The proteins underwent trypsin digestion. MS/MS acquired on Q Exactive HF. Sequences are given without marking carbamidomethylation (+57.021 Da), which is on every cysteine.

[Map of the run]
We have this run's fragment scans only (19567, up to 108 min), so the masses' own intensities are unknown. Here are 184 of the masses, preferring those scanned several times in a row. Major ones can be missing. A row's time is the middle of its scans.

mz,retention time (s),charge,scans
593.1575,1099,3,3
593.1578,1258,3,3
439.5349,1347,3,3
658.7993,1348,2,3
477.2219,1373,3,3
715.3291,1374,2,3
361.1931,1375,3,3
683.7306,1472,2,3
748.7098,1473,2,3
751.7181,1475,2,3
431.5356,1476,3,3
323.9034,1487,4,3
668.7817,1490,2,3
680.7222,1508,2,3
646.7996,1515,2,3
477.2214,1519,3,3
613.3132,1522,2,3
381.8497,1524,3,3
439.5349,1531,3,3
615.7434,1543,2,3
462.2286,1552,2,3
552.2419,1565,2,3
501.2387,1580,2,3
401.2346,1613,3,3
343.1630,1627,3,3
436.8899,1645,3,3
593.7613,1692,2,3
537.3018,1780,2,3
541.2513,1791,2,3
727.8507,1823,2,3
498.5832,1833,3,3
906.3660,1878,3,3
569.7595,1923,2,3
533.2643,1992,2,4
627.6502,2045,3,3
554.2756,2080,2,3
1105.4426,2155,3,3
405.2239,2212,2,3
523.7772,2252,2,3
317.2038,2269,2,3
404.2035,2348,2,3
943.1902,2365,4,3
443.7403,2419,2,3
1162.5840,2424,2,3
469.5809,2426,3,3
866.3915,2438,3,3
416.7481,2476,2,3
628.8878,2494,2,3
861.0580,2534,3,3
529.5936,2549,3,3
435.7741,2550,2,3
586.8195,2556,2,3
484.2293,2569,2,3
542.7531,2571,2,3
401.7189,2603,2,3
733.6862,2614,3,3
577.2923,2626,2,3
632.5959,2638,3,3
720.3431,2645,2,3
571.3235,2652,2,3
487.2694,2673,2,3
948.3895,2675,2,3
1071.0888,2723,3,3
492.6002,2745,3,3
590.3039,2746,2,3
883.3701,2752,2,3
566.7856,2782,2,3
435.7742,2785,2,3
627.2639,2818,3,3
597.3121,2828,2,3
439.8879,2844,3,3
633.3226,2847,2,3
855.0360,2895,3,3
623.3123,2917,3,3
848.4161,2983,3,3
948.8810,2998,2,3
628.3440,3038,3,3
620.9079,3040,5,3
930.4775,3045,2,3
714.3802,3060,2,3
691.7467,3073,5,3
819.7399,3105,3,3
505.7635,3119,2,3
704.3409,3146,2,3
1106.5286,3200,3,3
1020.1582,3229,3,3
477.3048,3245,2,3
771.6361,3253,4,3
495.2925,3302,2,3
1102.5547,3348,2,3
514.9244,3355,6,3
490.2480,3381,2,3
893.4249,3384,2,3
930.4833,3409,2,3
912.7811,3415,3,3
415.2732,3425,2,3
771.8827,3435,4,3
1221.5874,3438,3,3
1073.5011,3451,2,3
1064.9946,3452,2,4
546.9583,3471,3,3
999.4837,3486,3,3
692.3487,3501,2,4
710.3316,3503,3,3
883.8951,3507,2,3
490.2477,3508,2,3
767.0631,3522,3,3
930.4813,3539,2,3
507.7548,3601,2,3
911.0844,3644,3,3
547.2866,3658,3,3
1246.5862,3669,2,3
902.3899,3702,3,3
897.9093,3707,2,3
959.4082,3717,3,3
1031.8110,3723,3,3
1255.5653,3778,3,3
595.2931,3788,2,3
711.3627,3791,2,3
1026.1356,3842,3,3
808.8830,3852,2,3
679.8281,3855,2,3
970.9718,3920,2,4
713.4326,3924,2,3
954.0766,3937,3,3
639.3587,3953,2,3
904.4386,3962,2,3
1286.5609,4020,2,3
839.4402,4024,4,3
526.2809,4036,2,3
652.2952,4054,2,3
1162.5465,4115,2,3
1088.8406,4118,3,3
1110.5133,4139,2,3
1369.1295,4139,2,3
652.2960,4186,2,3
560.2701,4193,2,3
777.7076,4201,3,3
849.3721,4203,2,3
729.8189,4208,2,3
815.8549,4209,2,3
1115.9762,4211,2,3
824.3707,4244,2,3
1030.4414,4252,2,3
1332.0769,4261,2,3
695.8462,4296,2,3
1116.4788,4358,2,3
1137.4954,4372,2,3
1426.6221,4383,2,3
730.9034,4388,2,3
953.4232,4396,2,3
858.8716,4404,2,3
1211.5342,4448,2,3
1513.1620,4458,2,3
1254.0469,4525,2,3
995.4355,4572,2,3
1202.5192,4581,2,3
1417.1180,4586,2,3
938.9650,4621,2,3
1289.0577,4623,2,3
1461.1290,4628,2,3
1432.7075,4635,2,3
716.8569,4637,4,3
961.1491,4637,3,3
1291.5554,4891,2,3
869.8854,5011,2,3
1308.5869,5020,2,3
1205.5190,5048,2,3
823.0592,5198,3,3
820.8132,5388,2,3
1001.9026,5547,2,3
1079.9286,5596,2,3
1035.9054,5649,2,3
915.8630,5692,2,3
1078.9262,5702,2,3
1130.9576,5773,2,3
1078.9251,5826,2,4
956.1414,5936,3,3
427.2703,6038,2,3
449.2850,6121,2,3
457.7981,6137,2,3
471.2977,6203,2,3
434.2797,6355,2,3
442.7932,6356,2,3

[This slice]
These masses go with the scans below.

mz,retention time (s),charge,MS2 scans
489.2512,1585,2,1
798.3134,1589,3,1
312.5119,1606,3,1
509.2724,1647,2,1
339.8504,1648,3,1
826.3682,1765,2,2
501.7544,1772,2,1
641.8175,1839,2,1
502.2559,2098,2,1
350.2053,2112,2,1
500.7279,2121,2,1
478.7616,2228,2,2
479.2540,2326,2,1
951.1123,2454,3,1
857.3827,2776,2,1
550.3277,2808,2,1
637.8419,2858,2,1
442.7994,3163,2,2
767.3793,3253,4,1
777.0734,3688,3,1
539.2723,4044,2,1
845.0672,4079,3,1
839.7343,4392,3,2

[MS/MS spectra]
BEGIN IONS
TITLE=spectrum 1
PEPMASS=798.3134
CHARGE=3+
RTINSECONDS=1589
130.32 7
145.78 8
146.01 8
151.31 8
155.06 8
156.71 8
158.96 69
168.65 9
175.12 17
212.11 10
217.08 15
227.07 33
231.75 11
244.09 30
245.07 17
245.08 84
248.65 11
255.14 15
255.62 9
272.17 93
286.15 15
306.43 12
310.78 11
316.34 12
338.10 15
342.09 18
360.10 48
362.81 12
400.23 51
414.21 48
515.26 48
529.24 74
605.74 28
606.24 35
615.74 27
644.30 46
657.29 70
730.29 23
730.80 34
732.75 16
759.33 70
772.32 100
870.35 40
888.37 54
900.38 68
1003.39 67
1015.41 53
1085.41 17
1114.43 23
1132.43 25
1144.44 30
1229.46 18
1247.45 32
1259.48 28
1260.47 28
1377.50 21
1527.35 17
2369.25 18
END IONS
Best candidate: REQDQDQDEDEDEDEDQPR at M+2 (99%)
Explained peaks: 175.12 (y1) | 272.17 (y2) | 400.23 (y3) | 515.26 (y4) | 644.30 (y5) | 759.33 (y6) | 888.37 (y7) | 1003.39 (y8) | 1132.43 (y9) | 1247.45 (y10) | 286.15 (b2) | 414.21 (b3) | 529.24 (b4) | 657.29 (b5) | 772.32 (b6) | 900.38 (b7) | 1015.41 (b8) | 1144.44 (b9) | 1259.48 (b10) | 255.14 (y2-NH3) | 870.35 (y7-H2O) | 1114.43 (y9-H2O) | 1229.46 (y10-H2O) | 217.08 (int(DE-CO)) | 227.07 (int(DE-H2O)) | 244.09 (int(QD)) | 245.08 (int(DE)) | 342.09 (int(DED-H2O)) | 360.10 (int(DED)) | 1260.47 (b10 13C)

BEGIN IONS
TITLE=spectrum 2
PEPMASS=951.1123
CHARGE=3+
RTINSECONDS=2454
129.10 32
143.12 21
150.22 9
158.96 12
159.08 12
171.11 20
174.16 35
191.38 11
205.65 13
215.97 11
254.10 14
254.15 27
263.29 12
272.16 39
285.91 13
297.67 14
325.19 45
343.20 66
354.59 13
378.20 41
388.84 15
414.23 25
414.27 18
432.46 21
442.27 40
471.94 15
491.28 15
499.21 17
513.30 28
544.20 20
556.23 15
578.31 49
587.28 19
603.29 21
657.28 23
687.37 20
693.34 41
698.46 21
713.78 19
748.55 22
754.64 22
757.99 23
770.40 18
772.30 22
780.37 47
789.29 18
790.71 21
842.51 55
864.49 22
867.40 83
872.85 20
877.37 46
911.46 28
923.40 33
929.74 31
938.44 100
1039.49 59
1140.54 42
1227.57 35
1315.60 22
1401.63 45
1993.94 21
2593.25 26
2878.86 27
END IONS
Best candidate: AVTAVASSTASASSTSASSSTTASSN[Deamidated]SLGSSK (99%)
Explained peaks: 378.20 (y4) | 491.28 (y5) | 578.31 (y6) | 693.34 (y7) | 780.37 (y8) | 867.40 (y9) | 938.44 (y10) | 1039.49 (y11) | 1140.54 (y12) | 1227.57 (y13) | 1401.63 (y15) | 171.11 (b2) | 272.16 (b3) | 343.20 (b4) | 442.27 (b5) | 513.30 (b6) | 687.37 (b8) | 129.10 (y1-H2O) | 254.15 (b3-H2O) | 325.19 (b4-H2O) | 770.40 (b9-H2O) | 143.12 (a2) | 414.27 (a5) | 159.08 (int(AS))

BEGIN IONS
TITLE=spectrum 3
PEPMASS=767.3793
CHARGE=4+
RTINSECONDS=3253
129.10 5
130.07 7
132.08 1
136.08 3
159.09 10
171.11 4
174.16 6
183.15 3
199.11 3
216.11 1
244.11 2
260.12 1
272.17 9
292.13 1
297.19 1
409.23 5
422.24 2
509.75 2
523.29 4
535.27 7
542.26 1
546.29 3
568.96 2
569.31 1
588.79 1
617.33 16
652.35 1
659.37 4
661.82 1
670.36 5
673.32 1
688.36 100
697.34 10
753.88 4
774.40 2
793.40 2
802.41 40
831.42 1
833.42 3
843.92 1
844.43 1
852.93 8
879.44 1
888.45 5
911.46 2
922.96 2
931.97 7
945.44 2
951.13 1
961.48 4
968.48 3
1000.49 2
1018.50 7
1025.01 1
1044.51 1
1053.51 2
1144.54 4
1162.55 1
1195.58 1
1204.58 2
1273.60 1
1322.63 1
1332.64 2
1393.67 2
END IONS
Best candidate: TPPAGVFYQGWSATPIAN[Ammonia-loss]GSLGHDIHHPR (70%) or other (30%)
Explained peaks: 272.17 (y2) | 409.23 (y3) | 546.29 (y4) | 659.37 (y5) | 774.40 (y6) | 911.46 (y7) | 968.48 (y8) | 1322.63 (y12) | 661.82 (y12^2) | 1393.67 (y13) | 697.34 (y13^2) | 753.88 (y14^2) | 802.41 (y15^2) | 535.27 (y15^3) | 852.93 (y16^2) | 568.96 (y16^3) | 888.45 (y17^2) | 931.97 (y18^2) | 1025.01 (y19^2) | 1053.51 (y20^2) | 199.11 (b2) | 523.29 (b6) | 670.36 (b7) | 833.42 (b8) | 961.48 (b9) | 1018.50 (b10) | 1204.58 (b11) | 793.40 (y15-H2O^2) | 843.92 (y16-H2O^2) | 879.44 (y17-H2O^2) | 922.96 (y18-H2O^2) | 1044.51 (y20-H2O^2) | 652.35 (b7-H2O) | 1000.49 (b10-H2O) | 1273.60 (b12-H2O) | 171.11 (a2) | 216.11 (int(GW-CO)) | 244.11 (int(GW)) | 260.12 (int(SAT)) | 292.13 (int(YQ)) | 422.24 (int(PPAGV)) | 569.31 (int(PPAGVF)) | 136.08 (imm(Y)) | 159.09 (imm(W)) | 844.43 (y16-H2O^2 13C)

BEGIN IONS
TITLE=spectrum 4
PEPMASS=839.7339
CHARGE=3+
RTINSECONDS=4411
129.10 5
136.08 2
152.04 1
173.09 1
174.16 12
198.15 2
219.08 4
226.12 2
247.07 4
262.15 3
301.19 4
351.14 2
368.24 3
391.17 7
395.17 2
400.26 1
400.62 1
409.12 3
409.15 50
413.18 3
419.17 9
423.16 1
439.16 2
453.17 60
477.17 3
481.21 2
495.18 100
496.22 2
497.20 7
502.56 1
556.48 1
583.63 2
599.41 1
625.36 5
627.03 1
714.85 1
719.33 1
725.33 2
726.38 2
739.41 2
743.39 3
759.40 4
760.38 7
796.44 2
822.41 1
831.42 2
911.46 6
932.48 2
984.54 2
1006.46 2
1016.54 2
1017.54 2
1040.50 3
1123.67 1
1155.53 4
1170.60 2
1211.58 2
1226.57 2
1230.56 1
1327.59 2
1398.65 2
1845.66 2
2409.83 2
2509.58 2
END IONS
Best candidate: DMIGAQLNYLATADEN[Deamidated]GNPQVGPK (90%)
Explained peaks: 301.19 (y3) | 400.26 (y4) | 625.36 (y6) | 739.41 (y7) | 796.44 (y8) | 911.46 (y9) | 1040.50 (y10) | 1155.53 (y11) | 1226.57 (y12) | 1327.59 (y13) | 1398.65 (y14) | 247.07 (b2) | 1006.46 (b9) | 129.10 (y1-H2O) | 219.08 (a2) | 136.08 (imm(Y))

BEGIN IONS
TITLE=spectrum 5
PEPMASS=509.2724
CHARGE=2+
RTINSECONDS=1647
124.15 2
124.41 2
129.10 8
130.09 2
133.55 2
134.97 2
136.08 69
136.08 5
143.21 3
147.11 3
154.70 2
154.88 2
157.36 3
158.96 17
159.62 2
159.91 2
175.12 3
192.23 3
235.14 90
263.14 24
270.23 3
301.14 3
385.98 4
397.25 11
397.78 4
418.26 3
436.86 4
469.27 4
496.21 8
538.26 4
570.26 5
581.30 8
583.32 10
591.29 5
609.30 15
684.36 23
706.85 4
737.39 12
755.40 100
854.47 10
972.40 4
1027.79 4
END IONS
Best candidate: YVATGEHLK (99%)
Explained peaks: 147.11 (y1) | 397.25 (y3) | 583.32 (y5) | 684.36 (y6) | 755.40 (y7) | 854.47 (y8) | 263.14 (b2) | 129.10 (y1-H2O) | 130.09 (y1-NH3) | 737.39 (y7-H2O) | 235.14 (a2) | 136.08 (imm(Y))

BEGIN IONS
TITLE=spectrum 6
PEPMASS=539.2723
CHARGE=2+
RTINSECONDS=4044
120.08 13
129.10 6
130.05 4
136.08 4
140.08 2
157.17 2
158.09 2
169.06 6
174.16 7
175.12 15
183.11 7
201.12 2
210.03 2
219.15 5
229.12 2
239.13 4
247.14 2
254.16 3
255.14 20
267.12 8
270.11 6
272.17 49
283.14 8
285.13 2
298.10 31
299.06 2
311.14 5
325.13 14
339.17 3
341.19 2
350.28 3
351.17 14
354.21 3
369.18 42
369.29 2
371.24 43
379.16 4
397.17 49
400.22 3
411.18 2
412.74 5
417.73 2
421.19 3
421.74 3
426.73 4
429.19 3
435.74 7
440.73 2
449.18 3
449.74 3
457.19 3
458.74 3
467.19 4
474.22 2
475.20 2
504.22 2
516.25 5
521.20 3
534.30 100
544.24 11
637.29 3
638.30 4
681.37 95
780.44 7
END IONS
Best candidate: [Gln->pyro-Glu]-QGEVFYVPR (99%)
Explained peaks: 175.12 (y1) | 272.17 (y2) | 371.24 (y3) | 534.30 (y4) | 681.37 (y5) | 341.19 (y5^2) | 780.44 (y6) | 169.06 (b2) | 298.10 (b3) | 397.17 (b4) | 544.24 (b5) | 158.09 (y1-NH3) | 254.16 (y2-H2O) | 255.14 (y2-NH3) | 354.21 (y3-NH3) | 379.16 (b4-H2O) | 270.11 (a3) | 369.18 (a4) | 516.25 (a5) | 201.12 (int(EV-CO)) | 219.15 (int(VF-CO)) | 229.12 (int(EV)) | 247.14 (int(VF)) | 283.14 (int(FY-CO)) | 311.14 (int(FY)) | 120.08 (imm(F)) | 136.08 (imm(Y))

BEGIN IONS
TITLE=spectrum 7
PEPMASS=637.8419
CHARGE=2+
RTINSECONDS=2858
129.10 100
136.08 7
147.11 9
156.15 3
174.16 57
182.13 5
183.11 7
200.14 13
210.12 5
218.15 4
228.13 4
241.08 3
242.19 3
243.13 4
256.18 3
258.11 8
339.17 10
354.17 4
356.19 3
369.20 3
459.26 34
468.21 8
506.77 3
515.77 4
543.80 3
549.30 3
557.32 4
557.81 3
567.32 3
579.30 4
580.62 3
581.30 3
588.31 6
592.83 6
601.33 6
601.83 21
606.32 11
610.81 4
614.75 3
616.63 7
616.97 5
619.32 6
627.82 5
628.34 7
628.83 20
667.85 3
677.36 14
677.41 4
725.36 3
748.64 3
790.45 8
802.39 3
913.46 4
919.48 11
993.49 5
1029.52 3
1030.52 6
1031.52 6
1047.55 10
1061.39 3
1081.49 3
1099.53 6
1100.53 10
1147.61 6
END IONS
Best candidate: QVQELAFPGSAK (99%)
Explained peaks: 147.11 (y1) | 218.15 (y2) | 459.26 (y5) | 606.32 (y6) | 677.36 (y7) | 790.45 (y8) | 919.48 (y9) | 1047.55 (y10) | 228.13 (b2) | 356.19 (b3) | 129.10 (y1-H2O) | 588.31 (y6-H2O) | 1030.52 (y10-NH3) | 210.12 (b2-H2O) | 339.17 (b3-NH3) | 468.21 (b4-NH3) | 581.30 (b5-NH3) | 200.14 (a2) | 628.83 (precursor-H2O^2) | 1031.52 (y10-NH3 13C)

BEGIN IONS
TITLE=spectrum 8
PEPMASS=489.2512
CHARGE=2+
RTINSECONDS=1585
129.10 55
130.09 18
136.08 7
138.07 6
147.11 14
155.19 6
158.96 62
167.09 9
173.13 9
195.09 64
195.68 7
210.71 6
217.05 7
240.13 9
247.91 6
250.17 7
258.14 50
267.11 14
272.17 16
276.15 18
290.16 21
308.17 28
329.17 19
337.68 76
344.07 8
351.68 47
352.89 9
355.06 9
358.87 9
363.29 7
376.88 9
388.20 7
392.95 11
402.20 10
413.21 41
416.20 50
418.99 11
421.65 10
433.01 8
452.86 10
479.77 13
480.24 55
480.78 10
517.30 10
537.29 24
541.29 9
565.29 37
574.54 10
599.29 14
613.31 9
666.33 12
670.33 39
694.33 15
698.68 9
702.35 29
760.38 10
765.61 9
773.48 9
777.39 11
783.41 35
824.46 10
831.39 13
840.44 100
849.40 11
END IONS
Best candidate: HGIAWHEK (99%)
Explained peaks: 147.11 (y1) | 276.15 (y2) | 413.21 (y3) | 599.29 (y4) | 670.33 (y5) | 783.41 (y6) | 840.44 (y7) | 195.09 (b2) | 308.17 (b3) | 565.29 (b5) | 702.35 (b6) | 351.68 (b6^2) | 831.39 (b7) | 416.20 (b7^2) | 129.10 (y1-H2O) | 130.09 (y1-NH3) | 258.14 (y2-H2O) | 290.16 (b3-H2O) | 167.09 (a2) | 537.29 (a5) | 480.24 (precursor-H2O^2) | 267.11 (int(HE))

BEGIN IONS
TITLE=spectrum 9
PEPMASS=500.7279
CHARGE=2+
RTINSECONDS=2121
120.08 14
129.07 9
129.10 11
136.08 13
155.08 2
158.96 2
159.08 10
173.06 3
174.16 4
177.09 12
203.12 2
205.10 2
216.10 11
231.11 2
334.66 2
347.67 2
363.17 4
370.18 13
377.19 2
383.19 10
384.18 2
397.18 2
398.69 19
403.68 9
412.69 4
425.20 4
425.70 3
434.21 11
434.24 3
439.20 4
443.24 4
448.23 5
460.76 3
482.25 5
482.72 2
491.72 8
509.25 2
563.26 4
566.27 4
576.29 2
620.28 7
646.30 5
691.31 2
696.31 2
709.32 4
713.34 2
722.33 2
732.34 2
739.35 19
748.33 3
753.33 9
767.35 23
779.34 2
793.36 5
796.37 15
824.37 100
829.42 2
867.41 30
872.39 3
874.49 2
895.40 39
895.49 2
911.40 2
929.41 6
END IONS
Best candidate: AGYRDGFGAS (99%)
Explained peaks: 177.09 (y2) | 709.32 (y7) | 872.39 (y8) | 929.41 (y9) | 129.07 (b2) | 448.23 (b4) | 563.26 (b5) | 620.28 (b6) | 767.35 (b7) | 384.18 (b7^2) | 824.37 (b8) | 412.69 (b8^2) | 895.40 (b9) | 159.08 (y2-H2O) | 216.10 (y3-H2O) | 691.31 (y7-H2O) | 911.40 (y9-H2O) | 403.68 (b8-H2O^2) | 439.20 (b9-H2O^2) | 739.35 (a7) | 796.37 (a8) | 867.41 (a9) | 491.72 (precursor-H2O^2) | 173.06 (int(DG)) | 205.10 (int(GF)) | 377.19 (int(GYR)) | 120.08 (imm(F)) | 136.08 (imm(Y))

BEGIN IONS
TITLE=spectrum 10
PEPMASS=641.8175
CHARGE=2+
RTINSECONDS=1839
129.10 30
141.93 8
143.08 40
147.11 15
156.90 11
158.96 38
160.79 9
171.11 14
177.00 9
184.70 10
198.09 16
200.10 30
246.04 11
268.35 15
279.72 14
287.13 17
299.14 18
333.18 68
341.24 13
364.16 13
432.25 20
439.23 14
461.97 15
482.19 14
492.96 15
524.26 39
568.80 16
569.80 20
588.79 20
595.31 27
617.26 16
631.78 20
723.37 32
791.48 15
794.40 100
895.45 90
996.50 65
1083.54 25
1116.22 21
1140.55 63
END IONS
Best candidate: AAGSTTAQYVGEK (99%)
Explained peaks: 147.11 (y1) | 333.18 (y3) | 432.25 (y4) | 595.31 (y5) | 723.37 (y6) | 794.40 (y7) | 895.45 (y8) | 996.50 (y9) | 1083.54 (y10) | 1140.55 (y11) | 143.08 (b2) | 200.10 (b3) | 287.13 (b4) | 129.10 (y1-H2O) | 439.23 (y8-H2O^2)

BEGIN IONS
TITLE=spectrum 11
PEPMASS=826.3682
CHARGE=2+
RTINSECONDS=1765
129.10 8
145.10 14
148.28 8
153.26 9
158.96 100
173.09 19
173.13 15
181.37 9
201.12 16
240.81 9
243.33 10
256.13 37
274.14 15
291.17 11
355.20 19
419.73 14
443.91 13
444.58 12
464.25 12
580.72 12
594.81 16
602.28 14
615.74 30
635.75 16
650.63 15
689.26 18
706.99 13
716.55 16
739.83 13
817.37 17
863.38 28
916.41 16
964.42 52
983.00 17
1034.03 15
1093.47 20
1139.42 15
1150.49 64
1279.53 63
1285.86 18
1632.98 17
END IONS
Best candidate: TATVEGETAEDEQSGK (99%)
Explained peaks: 291.17 (y3) | 863.38 (y8) | 964.42 (y9) | 1093.47 (y10) | 1150.49 (y11) | 1279.53 (y12) | 173.09 (b2) | 274.14 (b3) | 129.10 (y1-H2O) | 256.13 (b3-H2O) | 355.20 (b4-H2O) | 145.10 (a2) | 817.37 (precursor-H2O^2) | 173.13 (int(TV-CO)) | 201.12 (int(TV))

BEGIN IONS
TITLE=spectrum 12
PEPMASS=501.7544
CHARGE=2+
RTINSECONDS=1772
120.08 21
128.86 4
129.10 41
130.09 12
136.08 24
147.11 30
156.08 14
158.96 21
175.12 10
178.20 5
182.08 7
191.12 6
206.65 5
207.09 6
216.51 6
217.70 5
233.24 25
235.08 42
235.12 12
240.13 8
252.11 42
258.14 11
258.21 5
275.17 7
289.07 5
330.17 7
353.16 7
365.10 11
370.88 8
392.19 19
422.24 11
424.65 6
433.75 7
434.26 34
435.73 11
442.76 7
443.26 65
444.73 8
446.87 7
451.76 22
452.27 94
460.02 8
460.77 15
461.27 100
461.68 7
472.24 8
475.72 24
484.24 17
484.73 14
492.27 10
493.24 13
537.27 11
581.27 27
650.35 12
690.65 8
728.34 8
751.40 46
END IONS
Best candidate: NHTIDFQK (99%)
Explained peaks: 147.11 (y1) | 275.17 (y2) | 422.24 (y3) | 537.27 (y4) | 650.35 (y5) | 751.40 (y6) | 444.73 (y7^2) | 252.11 (b2) | 353.16 (b3) | 581.27 (b5) | 129.10 (y1-H2O) | 130.09 (y1-NH3) | 258.14 (y2-NH3) | 435.73 (y7-H2O^2) | 235.08 (b2-NH3) | 493.24 (precursor-NH3^2) | 330.17 (int(TID)) | 120.08 (imm(F))

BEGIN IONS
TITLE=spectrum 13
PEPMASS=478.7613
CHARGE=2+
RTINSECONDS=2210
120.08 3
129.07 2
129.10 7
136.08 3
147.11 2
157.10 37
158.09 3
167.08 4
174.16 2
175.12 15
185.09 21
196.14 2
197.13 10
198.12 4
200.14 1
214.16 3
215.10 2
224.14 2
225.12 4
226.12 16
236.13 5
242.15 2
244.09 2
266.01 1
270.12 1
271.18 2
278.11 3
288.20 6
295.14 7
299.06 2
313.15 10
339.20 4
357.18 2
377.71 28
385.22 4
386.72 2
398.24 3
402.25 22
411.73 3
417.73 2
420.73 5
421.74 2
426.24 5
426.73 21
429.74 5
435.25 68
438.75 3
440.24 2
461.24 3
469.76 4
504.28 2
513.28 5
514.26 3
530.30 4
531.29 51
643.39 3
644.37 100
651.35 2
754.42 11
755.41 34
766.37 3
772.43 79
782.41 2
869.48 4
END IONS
Best candidate: SPQLENLR (99%)
Explained peaks: 175.12 (y1) | 288.20 (y2) | 402.25 (y3) | 531.29 (y4) | 644.37 (y5) | 772.43 (y6) | 386.72 (y6^2) | 869.48 (y7) | 435.25 (y7^2) | 185.09 (b2) | 313.15 (b3) | 426.24 (b4) | 782.41 (b7) | 158.09 (y1-NH3) | 271.18 (y2-NH3) | 385.22 (y3-NH3) | 513.28 (y4-H2O) | 514.26 (y4-NH3) | 754.42 (y6-H2O) | 755.41 (y6-NH3) | 377.71 (y6-H2O^2) | 426.73 (y7-NH3^2) | 167.08 (b2-H2O) | 295.14 (b3-H2O) | 157.10 (a2) | 398.24 (a4) | 469.76 (precursor-H2O^2) | 198.12 (int(PQ-CO)) | 214.16 (int(QL-CO)) | 226.12 (int(PQ)) | 242.15 (int(QL)) | 244.09 (int(EN)) | 339.20 (int(PQL)) | 357.18 (int(LEN))

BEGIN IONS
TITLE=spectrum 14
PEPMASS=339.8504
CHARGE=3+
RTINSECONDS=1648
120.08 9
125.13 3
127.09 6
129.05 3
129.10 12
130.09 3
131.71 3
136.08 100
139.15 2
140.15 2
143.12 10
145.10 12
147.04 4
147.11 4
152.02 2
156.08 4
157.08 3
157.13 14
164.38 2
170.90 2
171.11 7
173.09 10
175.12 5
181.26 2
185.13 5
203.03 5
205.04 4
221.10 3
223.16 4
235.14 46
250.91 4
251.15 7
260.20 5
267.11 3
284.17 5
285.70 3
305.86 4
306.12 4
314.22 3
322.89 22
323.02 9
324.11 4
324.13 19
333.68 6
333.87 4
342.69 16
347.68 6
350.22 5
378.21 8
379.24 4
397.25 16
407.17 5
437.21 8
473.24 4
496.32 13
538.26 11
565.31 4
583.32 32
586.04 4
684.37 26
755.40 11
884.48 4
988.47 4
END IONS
The same neutral mass as scan 5, in a different charge state and at about the same time. Recurring here: scan 5's y1, y3, y5, y6 and y7.
Best candidate: YVATGEHLK (99%)
Explained peaks: 147.11 (y1) | 260.20 (y2) | 397.25 (y3) | 583.32 (y5) | 684.37 (y6) | 342.69 (y6^2) | 755.40 (y7) | 378.21 (y7^2) | 129.10 (y1-H2O) | 130.09 (y1-NH3) | 379.24 (y3-H2O) | 565.31 (y5-H2O) | 333.68 (y6-H2O^2) | 235.14 (a2) | 143.12 (int(VA-CO)) | 145.10 (int(AT-CO)) | 171.11 (int(VA)) | 173.09 (int(AT)) | 223.16 (int(HL-CO)) | 251.15 (int(HL)) | 267.11 (int(EH)) | 306.12 (int(GEH-H2O)) | 324.13 (int(GEH)) | 437.21 (int(GEHL)) | 136.08 (imm(Y))

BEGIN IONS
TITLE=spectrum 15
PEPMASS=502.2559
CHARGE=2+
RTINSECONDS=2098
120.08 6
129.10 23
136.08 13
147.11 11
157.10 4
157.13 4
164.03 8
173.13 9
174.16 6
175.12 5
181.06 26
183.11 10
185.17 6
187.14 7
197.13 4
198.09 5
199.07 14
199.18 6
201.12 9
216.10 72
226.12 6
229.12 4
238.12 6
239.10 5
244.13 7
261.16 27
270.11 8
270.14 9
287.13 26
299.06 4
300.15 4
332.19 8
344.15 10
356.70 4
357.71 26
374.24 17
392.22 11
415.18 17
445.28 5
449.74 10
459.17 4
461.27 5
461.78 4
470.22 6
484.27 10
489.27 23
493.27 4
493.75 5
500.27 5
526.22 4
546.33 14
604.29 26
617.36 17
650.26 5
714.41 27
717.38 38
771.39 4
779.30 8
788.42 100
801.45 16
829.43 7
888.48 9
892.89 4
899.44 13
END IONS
Best candidate: SQALDDLNK (99%)
Explained peaks: 147.11 (y1) | 261.16 (y2) | 374.24 (y3) | 489.27 (y4) | 604.29 (y5) | 717.38 (y6) | 788.42 (y7) | 216.10 (b2) | 287.13 (b3) | 129.10 (y1-H2O) | 244.13 (y2-NH3) | 771.39 (y7-NH3) | 899.44 (y8-NH3) | 449.74 (y8-H2O^2) | 198.09 (b2-H2O) | 199.07 (b2-NH3) | 270.11 (b3-NH3) | 493.75 (precursor-NH3^2) | 201.12 (int(LD-CO)) | 229.12 (int(LD)) | 300.15 (int(ALD)) | 344.15 (int(LDD)) | 415.18 (int(ALDD))

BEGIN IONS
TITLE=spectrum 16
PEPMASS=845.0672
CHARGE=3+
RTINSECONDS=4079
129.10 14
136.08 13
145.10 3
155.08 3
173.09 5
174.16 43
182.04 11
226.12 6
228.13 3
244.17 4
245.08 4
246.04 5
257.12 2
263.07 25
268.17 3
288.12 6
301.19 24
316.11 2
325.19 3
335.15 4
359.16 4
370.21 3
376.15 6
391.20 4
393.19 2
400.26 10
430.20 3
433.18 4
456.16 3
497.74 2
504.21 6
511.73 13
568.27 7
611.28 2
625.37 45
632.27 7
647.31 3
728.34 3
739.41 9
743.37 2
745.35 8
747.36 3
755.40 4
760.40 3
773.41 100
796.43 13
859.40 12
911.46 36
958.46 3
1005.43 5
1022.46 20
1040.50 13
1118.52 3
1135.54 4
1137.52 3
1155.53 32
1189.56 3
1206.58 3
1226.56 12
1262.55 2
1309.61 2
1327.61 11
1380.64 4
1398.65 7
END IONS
Relative to scan 4, the neutral mass is about 16.00 Da heavier. The peaks in common include scan 4's y7, y8, y9, y10, y11, y12, y13 and y14. Moved by the same mass: that scan's b2 to 263.07, b9 to 1022.46.
Best candidate: DM[Oxidation]IGAQLNYLATADEN[Deamidated]GNPQVGPK (99%)
Explained peaks: 244.17 (y2) | 301.19 (y3) | 400.26 (y4) | 625.37 (y6) | 739.41 (y7) | 370.21 (y7^2) | 796.43 (y8) | 911.46 (y9) | 1040.50 (y10) | 1155.53 (y11) | 1226.56 (y12) | 1327.61 (y13) | 1398.65 (y14) | 263.07 (b2) | 376.15 (b3) | 433.18 (b4) | 504.21 (b5) | 632.27 (b6) | 745.35 (b7) | 859.40 (b8) | 1022.46 (b9) | 1135.54 (b10) | 1206.58 (b11) | 129.10 (y1-H2O) | 1137.52 (y11-H2O) | 1309.61 (y13-H2O) | 1380.64 (y14-H2O) | 747.36 (y15-H2O^2) | 568.27 (b6-CH4SO) | 958.46 (b9-CH4SO) | 1005.43 (b9-NH3) | 1118.52 (b10-NH3) | 1189.56 (b11-NH3) | 145.10 (int(AT-CO)) | 155.08 (int(GP)) | 173.09 (int(AT)) | 226.12 (int(PQ)) | 228.13 (int(LN)) | 245.08 (int(DE)) | 257.12 (int(GAQ)) | 288.12 (int(TAD)) | 316.11 (int(ADE)) | 325.19 (int(PQV)) | 359.16 (int(ATAD)) | 391.20 (int(LNY)) | 136.08 (imm(Y))

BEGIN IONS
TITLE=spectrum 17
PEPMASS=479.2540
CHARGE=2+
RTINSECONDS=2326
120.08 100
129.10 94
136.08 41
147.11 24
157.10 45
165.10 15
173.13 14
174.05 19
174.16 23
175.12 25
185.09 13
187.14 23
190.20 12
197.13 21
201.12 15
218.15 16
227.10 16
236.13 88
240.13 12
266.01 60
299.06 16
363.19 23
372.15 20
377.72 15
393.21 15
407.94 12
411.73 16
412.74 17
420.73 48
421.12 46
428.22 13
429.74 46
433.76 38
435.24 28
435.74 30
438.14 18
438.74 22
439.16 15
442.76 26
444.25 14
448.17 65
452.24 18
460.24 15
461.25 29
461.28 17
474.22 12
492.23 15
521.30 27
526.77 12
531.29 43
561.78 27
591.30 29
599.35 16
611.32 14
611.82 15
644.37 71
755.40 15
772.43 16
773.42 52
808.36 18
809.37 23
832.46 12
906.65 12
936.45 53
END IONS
Relative to scan 13, this peptide measures about 0.99 Da heavier. Shared peaks include scan 13's b2, y1, y4 and y5. Shifted by that mass, divided by the ion's charge: that scan's y6 to 773.42, y7^2 to 435.74.
Best candidate: SPQ[Deamidated]LENLR (99%)
Explained peaks: 175.12 (y1) | 531.29 (y4) | 644.37 (y5) | 773.42 (y6) | 435.74 (y7^2) | 185.09 (b2) | 755.40 (y6-H2O) | 157.10 (a2)

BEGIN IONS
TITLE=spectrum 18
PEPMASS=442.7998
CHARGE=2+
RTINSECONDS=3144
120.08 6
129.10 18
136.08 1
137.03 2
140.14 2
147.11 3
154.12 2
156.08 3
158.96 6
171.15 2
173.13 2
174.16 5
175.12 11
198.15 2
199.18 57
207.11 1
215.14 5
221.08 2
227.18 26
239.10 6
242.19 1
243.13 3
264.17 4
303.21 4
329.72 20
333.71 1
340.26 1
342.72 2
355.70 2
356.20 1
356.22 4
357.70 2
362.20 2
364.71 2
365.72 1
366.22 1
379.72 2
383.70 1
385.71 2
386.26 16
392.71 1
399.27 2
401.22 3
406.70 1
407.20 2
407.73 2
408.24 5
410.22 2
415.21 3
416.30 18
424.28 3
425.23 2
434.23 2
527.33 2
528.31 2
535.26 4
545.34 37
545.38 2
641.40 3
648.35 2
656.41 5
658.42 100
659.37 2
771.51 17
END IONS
Best candidate: LLLELKR (99%)
Explained peaks: 175.12 (y1) | 303.21 (y2) | 416.30 (y3) | 545.34 (y4) | 658.42 (y5) | 329.72 (y5^2) | 771.51 (y6) | 386.26 (y6^2) | 227.18 (b2) | 340.26 (b3) | 399.27 (y3-NH3) | 527.33 (y4-H2O) | 528.31 (y4-NH3) | 264.17 (y4-H2O^2) | 641.40 (y5-NH3) | 199.18 (a2) | 215.14 (int(LE-CO)) | 242.19 (int(LK)) | 243.13 (int(LE)) | 356.22 (int(LLE))

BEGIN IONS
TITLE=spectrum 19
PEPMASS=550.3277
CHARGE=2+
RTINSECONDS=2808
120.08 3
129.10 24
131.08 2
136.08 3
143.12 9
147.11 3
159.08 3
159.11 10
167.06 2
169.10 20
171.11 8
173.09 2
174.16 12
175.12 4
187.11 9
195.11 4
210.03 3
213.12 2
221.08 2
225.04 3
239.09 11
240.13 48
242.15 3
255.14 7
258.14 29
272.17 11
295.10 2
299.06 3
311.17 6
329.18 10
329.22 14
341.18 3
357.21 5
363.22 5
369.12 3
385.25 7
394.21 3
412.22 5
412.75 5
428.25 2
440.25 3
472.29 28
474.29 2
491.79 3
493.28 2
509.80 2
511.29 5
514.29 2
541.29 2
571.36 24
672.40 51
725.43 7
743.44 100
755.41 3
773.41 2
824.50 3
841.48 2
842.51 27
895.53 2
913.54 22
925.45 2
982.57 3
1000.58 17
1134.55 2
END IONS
Best candidate: IGVSATVPIRS (50%) or IGVASTVPIRS (25%) or VSILARSPEK (5%) or other (20%)
Explained peaks, assuming the first: 472.29 (y4) | 571.36 (y5) | 672.40 (y6) | 743.44 (y7) | 171.11 (b2) | 357.21 (b4) | 428.25 (b5) | 363.22 (y7-H2O^2) | 511.29 (b6-H2O) | 143.12 (a2) | 329.22 (a4) | 240.13 (int(VSA-H2O)) | 258.14 (int(VSA))

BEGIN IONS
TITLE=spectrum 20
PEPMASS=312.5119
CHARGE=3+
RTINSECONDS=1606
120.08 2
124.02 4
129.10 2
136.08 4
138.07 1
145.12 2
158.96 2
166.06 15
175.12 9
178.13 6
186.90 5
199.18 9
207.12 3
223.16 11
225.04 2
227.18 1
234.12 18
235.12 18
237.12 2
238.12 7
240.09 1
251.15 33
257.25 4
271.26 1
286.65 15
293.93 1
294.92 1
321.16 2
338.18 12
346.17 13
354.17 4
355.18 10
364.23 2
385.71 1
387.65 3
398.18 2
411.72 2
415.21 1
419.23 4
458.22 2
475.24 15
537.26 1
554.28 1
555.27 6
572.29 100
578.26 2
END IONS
Best candidate: LLHPHYR (99%)
Explained peaks: 175.12 (y1) | 338.18 (y2) | 475.24 (y3) | 238.12 (y3^2) | 572.29 (y4) | 286.65 (y4^2) | 355.18 (y5^2) | 237.12 (y5^3) | 411.72 (y6^2) | 227.18 (b2) | 364.23 (b3) | 321.16 (y2-NH3) | 458.22 (y3-NH3) | 554.28 (y4-H2O) | 555.27 (y4-NH3) | 199.18 (a2) | 207.12 (int(HP-CO)) | 223.16 (int(LH-CO)) | 235.12 (int(HP)) | 251.15 (int(LH)) | 398.18 (int(PHY)) | 136.08 (imm(Y))

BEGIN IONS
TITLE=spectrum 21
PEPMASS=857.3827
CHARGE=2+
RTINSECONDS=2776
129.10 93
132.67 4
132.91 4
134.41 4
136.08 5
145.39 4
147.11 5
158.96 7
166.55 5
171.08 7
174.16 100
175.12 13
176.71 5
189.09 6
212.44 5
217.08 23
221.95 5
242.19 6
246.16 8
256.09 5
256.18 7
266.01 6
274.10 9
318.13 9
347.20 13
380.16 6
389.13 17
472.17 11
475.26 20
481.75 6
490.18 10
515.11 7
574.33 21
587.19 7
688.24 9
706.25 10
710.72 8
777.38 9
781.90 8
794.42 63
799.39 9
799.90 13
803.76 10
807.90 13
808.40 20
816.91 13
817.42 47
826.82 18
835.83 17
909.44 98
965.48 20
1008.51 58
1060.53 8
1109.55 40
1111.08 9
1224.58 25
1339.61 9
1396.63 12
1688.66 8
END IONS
Best candidate: TDTGDDTVDGYVQTAR (99%)
Explained peaks: 175.12 (y1) | 246.16 (y2) | 347.20 (y3) | 475.26 (y4) | 574.33 (y5) | 794.42 (y7) | 909.44 (y8) | 1008.51 (y9) | 1109.55 (y10) | 1224.58 (y11) | 1339.61 (y12) | 1396.63 (y13) | 217.08 (b2) | 318.13 (b3) | 490.18 (b5) | 706.25 (b7) | 777.38 (y7-NH3) | 472.17 (b5-H2O) | 587.19 (b6-H2O) | 688.24 (b7-H2O) | 189.09 (a2) | 256.09 (int(DTG-H2O)) | 274.10 (int(DTG)) | 389.13 (int(DTGD)) | 136.08 (imm(Y))

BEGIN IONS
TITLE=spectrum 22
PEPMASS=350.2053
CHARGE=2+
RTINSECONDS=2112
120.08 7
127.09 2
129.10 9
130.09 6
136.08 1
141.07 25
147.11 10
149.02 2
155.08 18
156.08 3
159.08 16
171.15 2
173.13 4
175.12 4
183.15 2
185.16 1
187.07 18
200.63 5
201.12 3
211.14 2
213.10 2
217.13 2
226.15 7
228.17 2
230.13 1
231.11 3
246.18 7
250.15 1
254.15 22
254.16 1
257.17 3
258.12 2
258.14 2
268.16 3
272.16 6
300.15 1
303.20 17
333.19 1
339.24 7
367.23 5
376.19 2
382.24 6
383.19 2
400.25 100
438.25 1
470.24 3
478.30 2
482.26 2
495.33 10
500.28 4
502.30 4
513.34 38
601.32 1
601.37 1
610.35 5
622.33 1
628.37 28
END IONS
Best candidate: ADLPGVK (99%)
Explained peaks: 147.11 (y1) | 246.18 (y2) | 303.20 (y3) | 400.25 (y4) | 200.63 (y4^2) | 513.34 (y5) | 257.17 (y5^2) | 628.37 (y6) | 187.07 (b2) | 300.15 (b3) | 129.10 (y1-H2O) | 130.09 (y1-NH3) | 228.17 (y2-H2O) | 382.24 (y4-H2O) | 610.35 (y6-H2O) | 159.08 (a2) | 272.16 (a3) | 127.09 (int(PG-CO)) | 155.08 (int(PG)) | 183.15 (int(LP-CO)) | 211.14 (int(LP)) | 254.15 (int(PGV)) | 268.16 (int(LPG)) | 367.23 (int(LPGV)) | 383.19 (int(DLPG))

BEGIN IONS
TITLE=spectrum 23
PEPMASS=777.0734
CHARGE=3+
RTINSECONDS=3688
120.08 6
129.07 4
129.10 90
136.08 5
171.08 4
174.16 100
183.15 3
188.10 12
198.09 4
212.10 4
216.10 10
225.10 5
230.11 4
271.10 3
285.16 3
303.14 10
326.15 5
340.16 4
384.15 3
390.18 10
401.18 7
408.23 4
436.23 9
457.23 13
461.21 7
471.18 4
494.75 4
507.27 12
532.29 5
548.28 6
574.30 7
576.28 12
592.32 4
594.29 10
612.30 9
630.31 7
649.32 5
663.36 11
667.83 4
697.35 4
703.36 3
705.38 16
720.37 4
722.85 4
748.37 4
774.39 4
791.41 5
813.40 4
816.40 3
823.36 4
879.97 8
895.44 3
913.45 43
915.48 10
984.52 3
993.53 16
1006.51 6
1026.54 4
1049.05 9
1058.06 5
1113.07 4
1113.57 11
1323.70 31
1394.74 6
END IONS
Best candidate: NTQGVAGLGHAPISLPNQLASHF (99%)
Explained peaks: 303.14 (y2) | 390.18 (y3) | 461.21 (y4) | 574.30 (y5) | 816.40 (y7) | 913.45 (y8) | 457.23 (y8^2) | 1026.54 (y9) | 1113.57 (y10) | 1323.70 (y12) | 1394.74 (y13) | 879.97 (y17^2) | 915.48 (y18^2) | 993.53 (y20^2) | 705.38 (y21^3) | 216.10 (b2) | 401.18 (b4) | 1006.51 (b11) | 895.44 (y8-H2O) | 548.28 (y10-H2O^2) | 984.52 (y20-H2O^2) | 1049.05 (y21-NH3^2) | 198.09 (b2-H2O) | 326.15 (b3-H2O) | 384.15 (b4-NH3) | 494.75 (b11-H2O^2) | 188.10 (a2) | 129.07 (int(AG)) | 212.10 (int(PN)) | 225.10 (int(SH)) | 230.11 (int(TQ)) | 285.16 (int(QGV)) | 340.16 (int(PNQ)) | 120.08 (imm(F))

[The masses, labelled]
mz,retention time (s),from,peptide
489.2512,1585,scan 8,HGIAWHEK
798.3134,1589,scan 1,REQDQDQDEDEDEDEDQPR at M+2
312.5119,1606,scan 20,LLHPHYR
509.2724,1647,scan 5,YVATGEHLK
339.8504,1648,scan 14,YVATGEHLK
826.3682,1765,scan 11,TATVEGETAEDEQSGK
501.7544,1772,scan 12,NHTIDFQK
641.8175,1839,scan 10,AAGSTTAQYVGEK
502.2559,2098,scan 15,SQALDDLNK
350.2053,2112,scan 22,ADLPGVK
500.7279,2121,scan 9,AGYRDGFGAS
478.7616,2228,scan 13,SPQLENLR
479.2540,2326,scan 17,SPQ[Deamidated]LENLR
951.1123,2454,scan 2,AVTAVASSTASASSTSASSSTTASSN[Deamidated]SLGSSK
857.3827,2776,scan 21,TDTGDDTVDGYVQTAR
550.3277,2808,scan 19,IGVSATVPIRS (uncertain)
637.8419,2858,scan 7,QVQELAFPGSAK
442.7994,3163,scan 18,LLLELKR
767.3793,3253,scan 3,TPPAGVFYQGWSATPIAN[Ammonia-loss]GSLGHDIHHPR (uncertain)
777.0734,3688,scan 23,NTQGVAGLGHAPISLPNQLASHF
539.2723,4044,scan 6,[Gln->pyro-Glu]-QGEVFYVPR
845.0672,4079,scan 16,DM[Oxidation]IGAQLNYLATADEN[Deamidated]GNPQVGPK
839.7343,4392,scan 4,DMIGAQLNYLATADEN[Deamidated]GNPQVGPK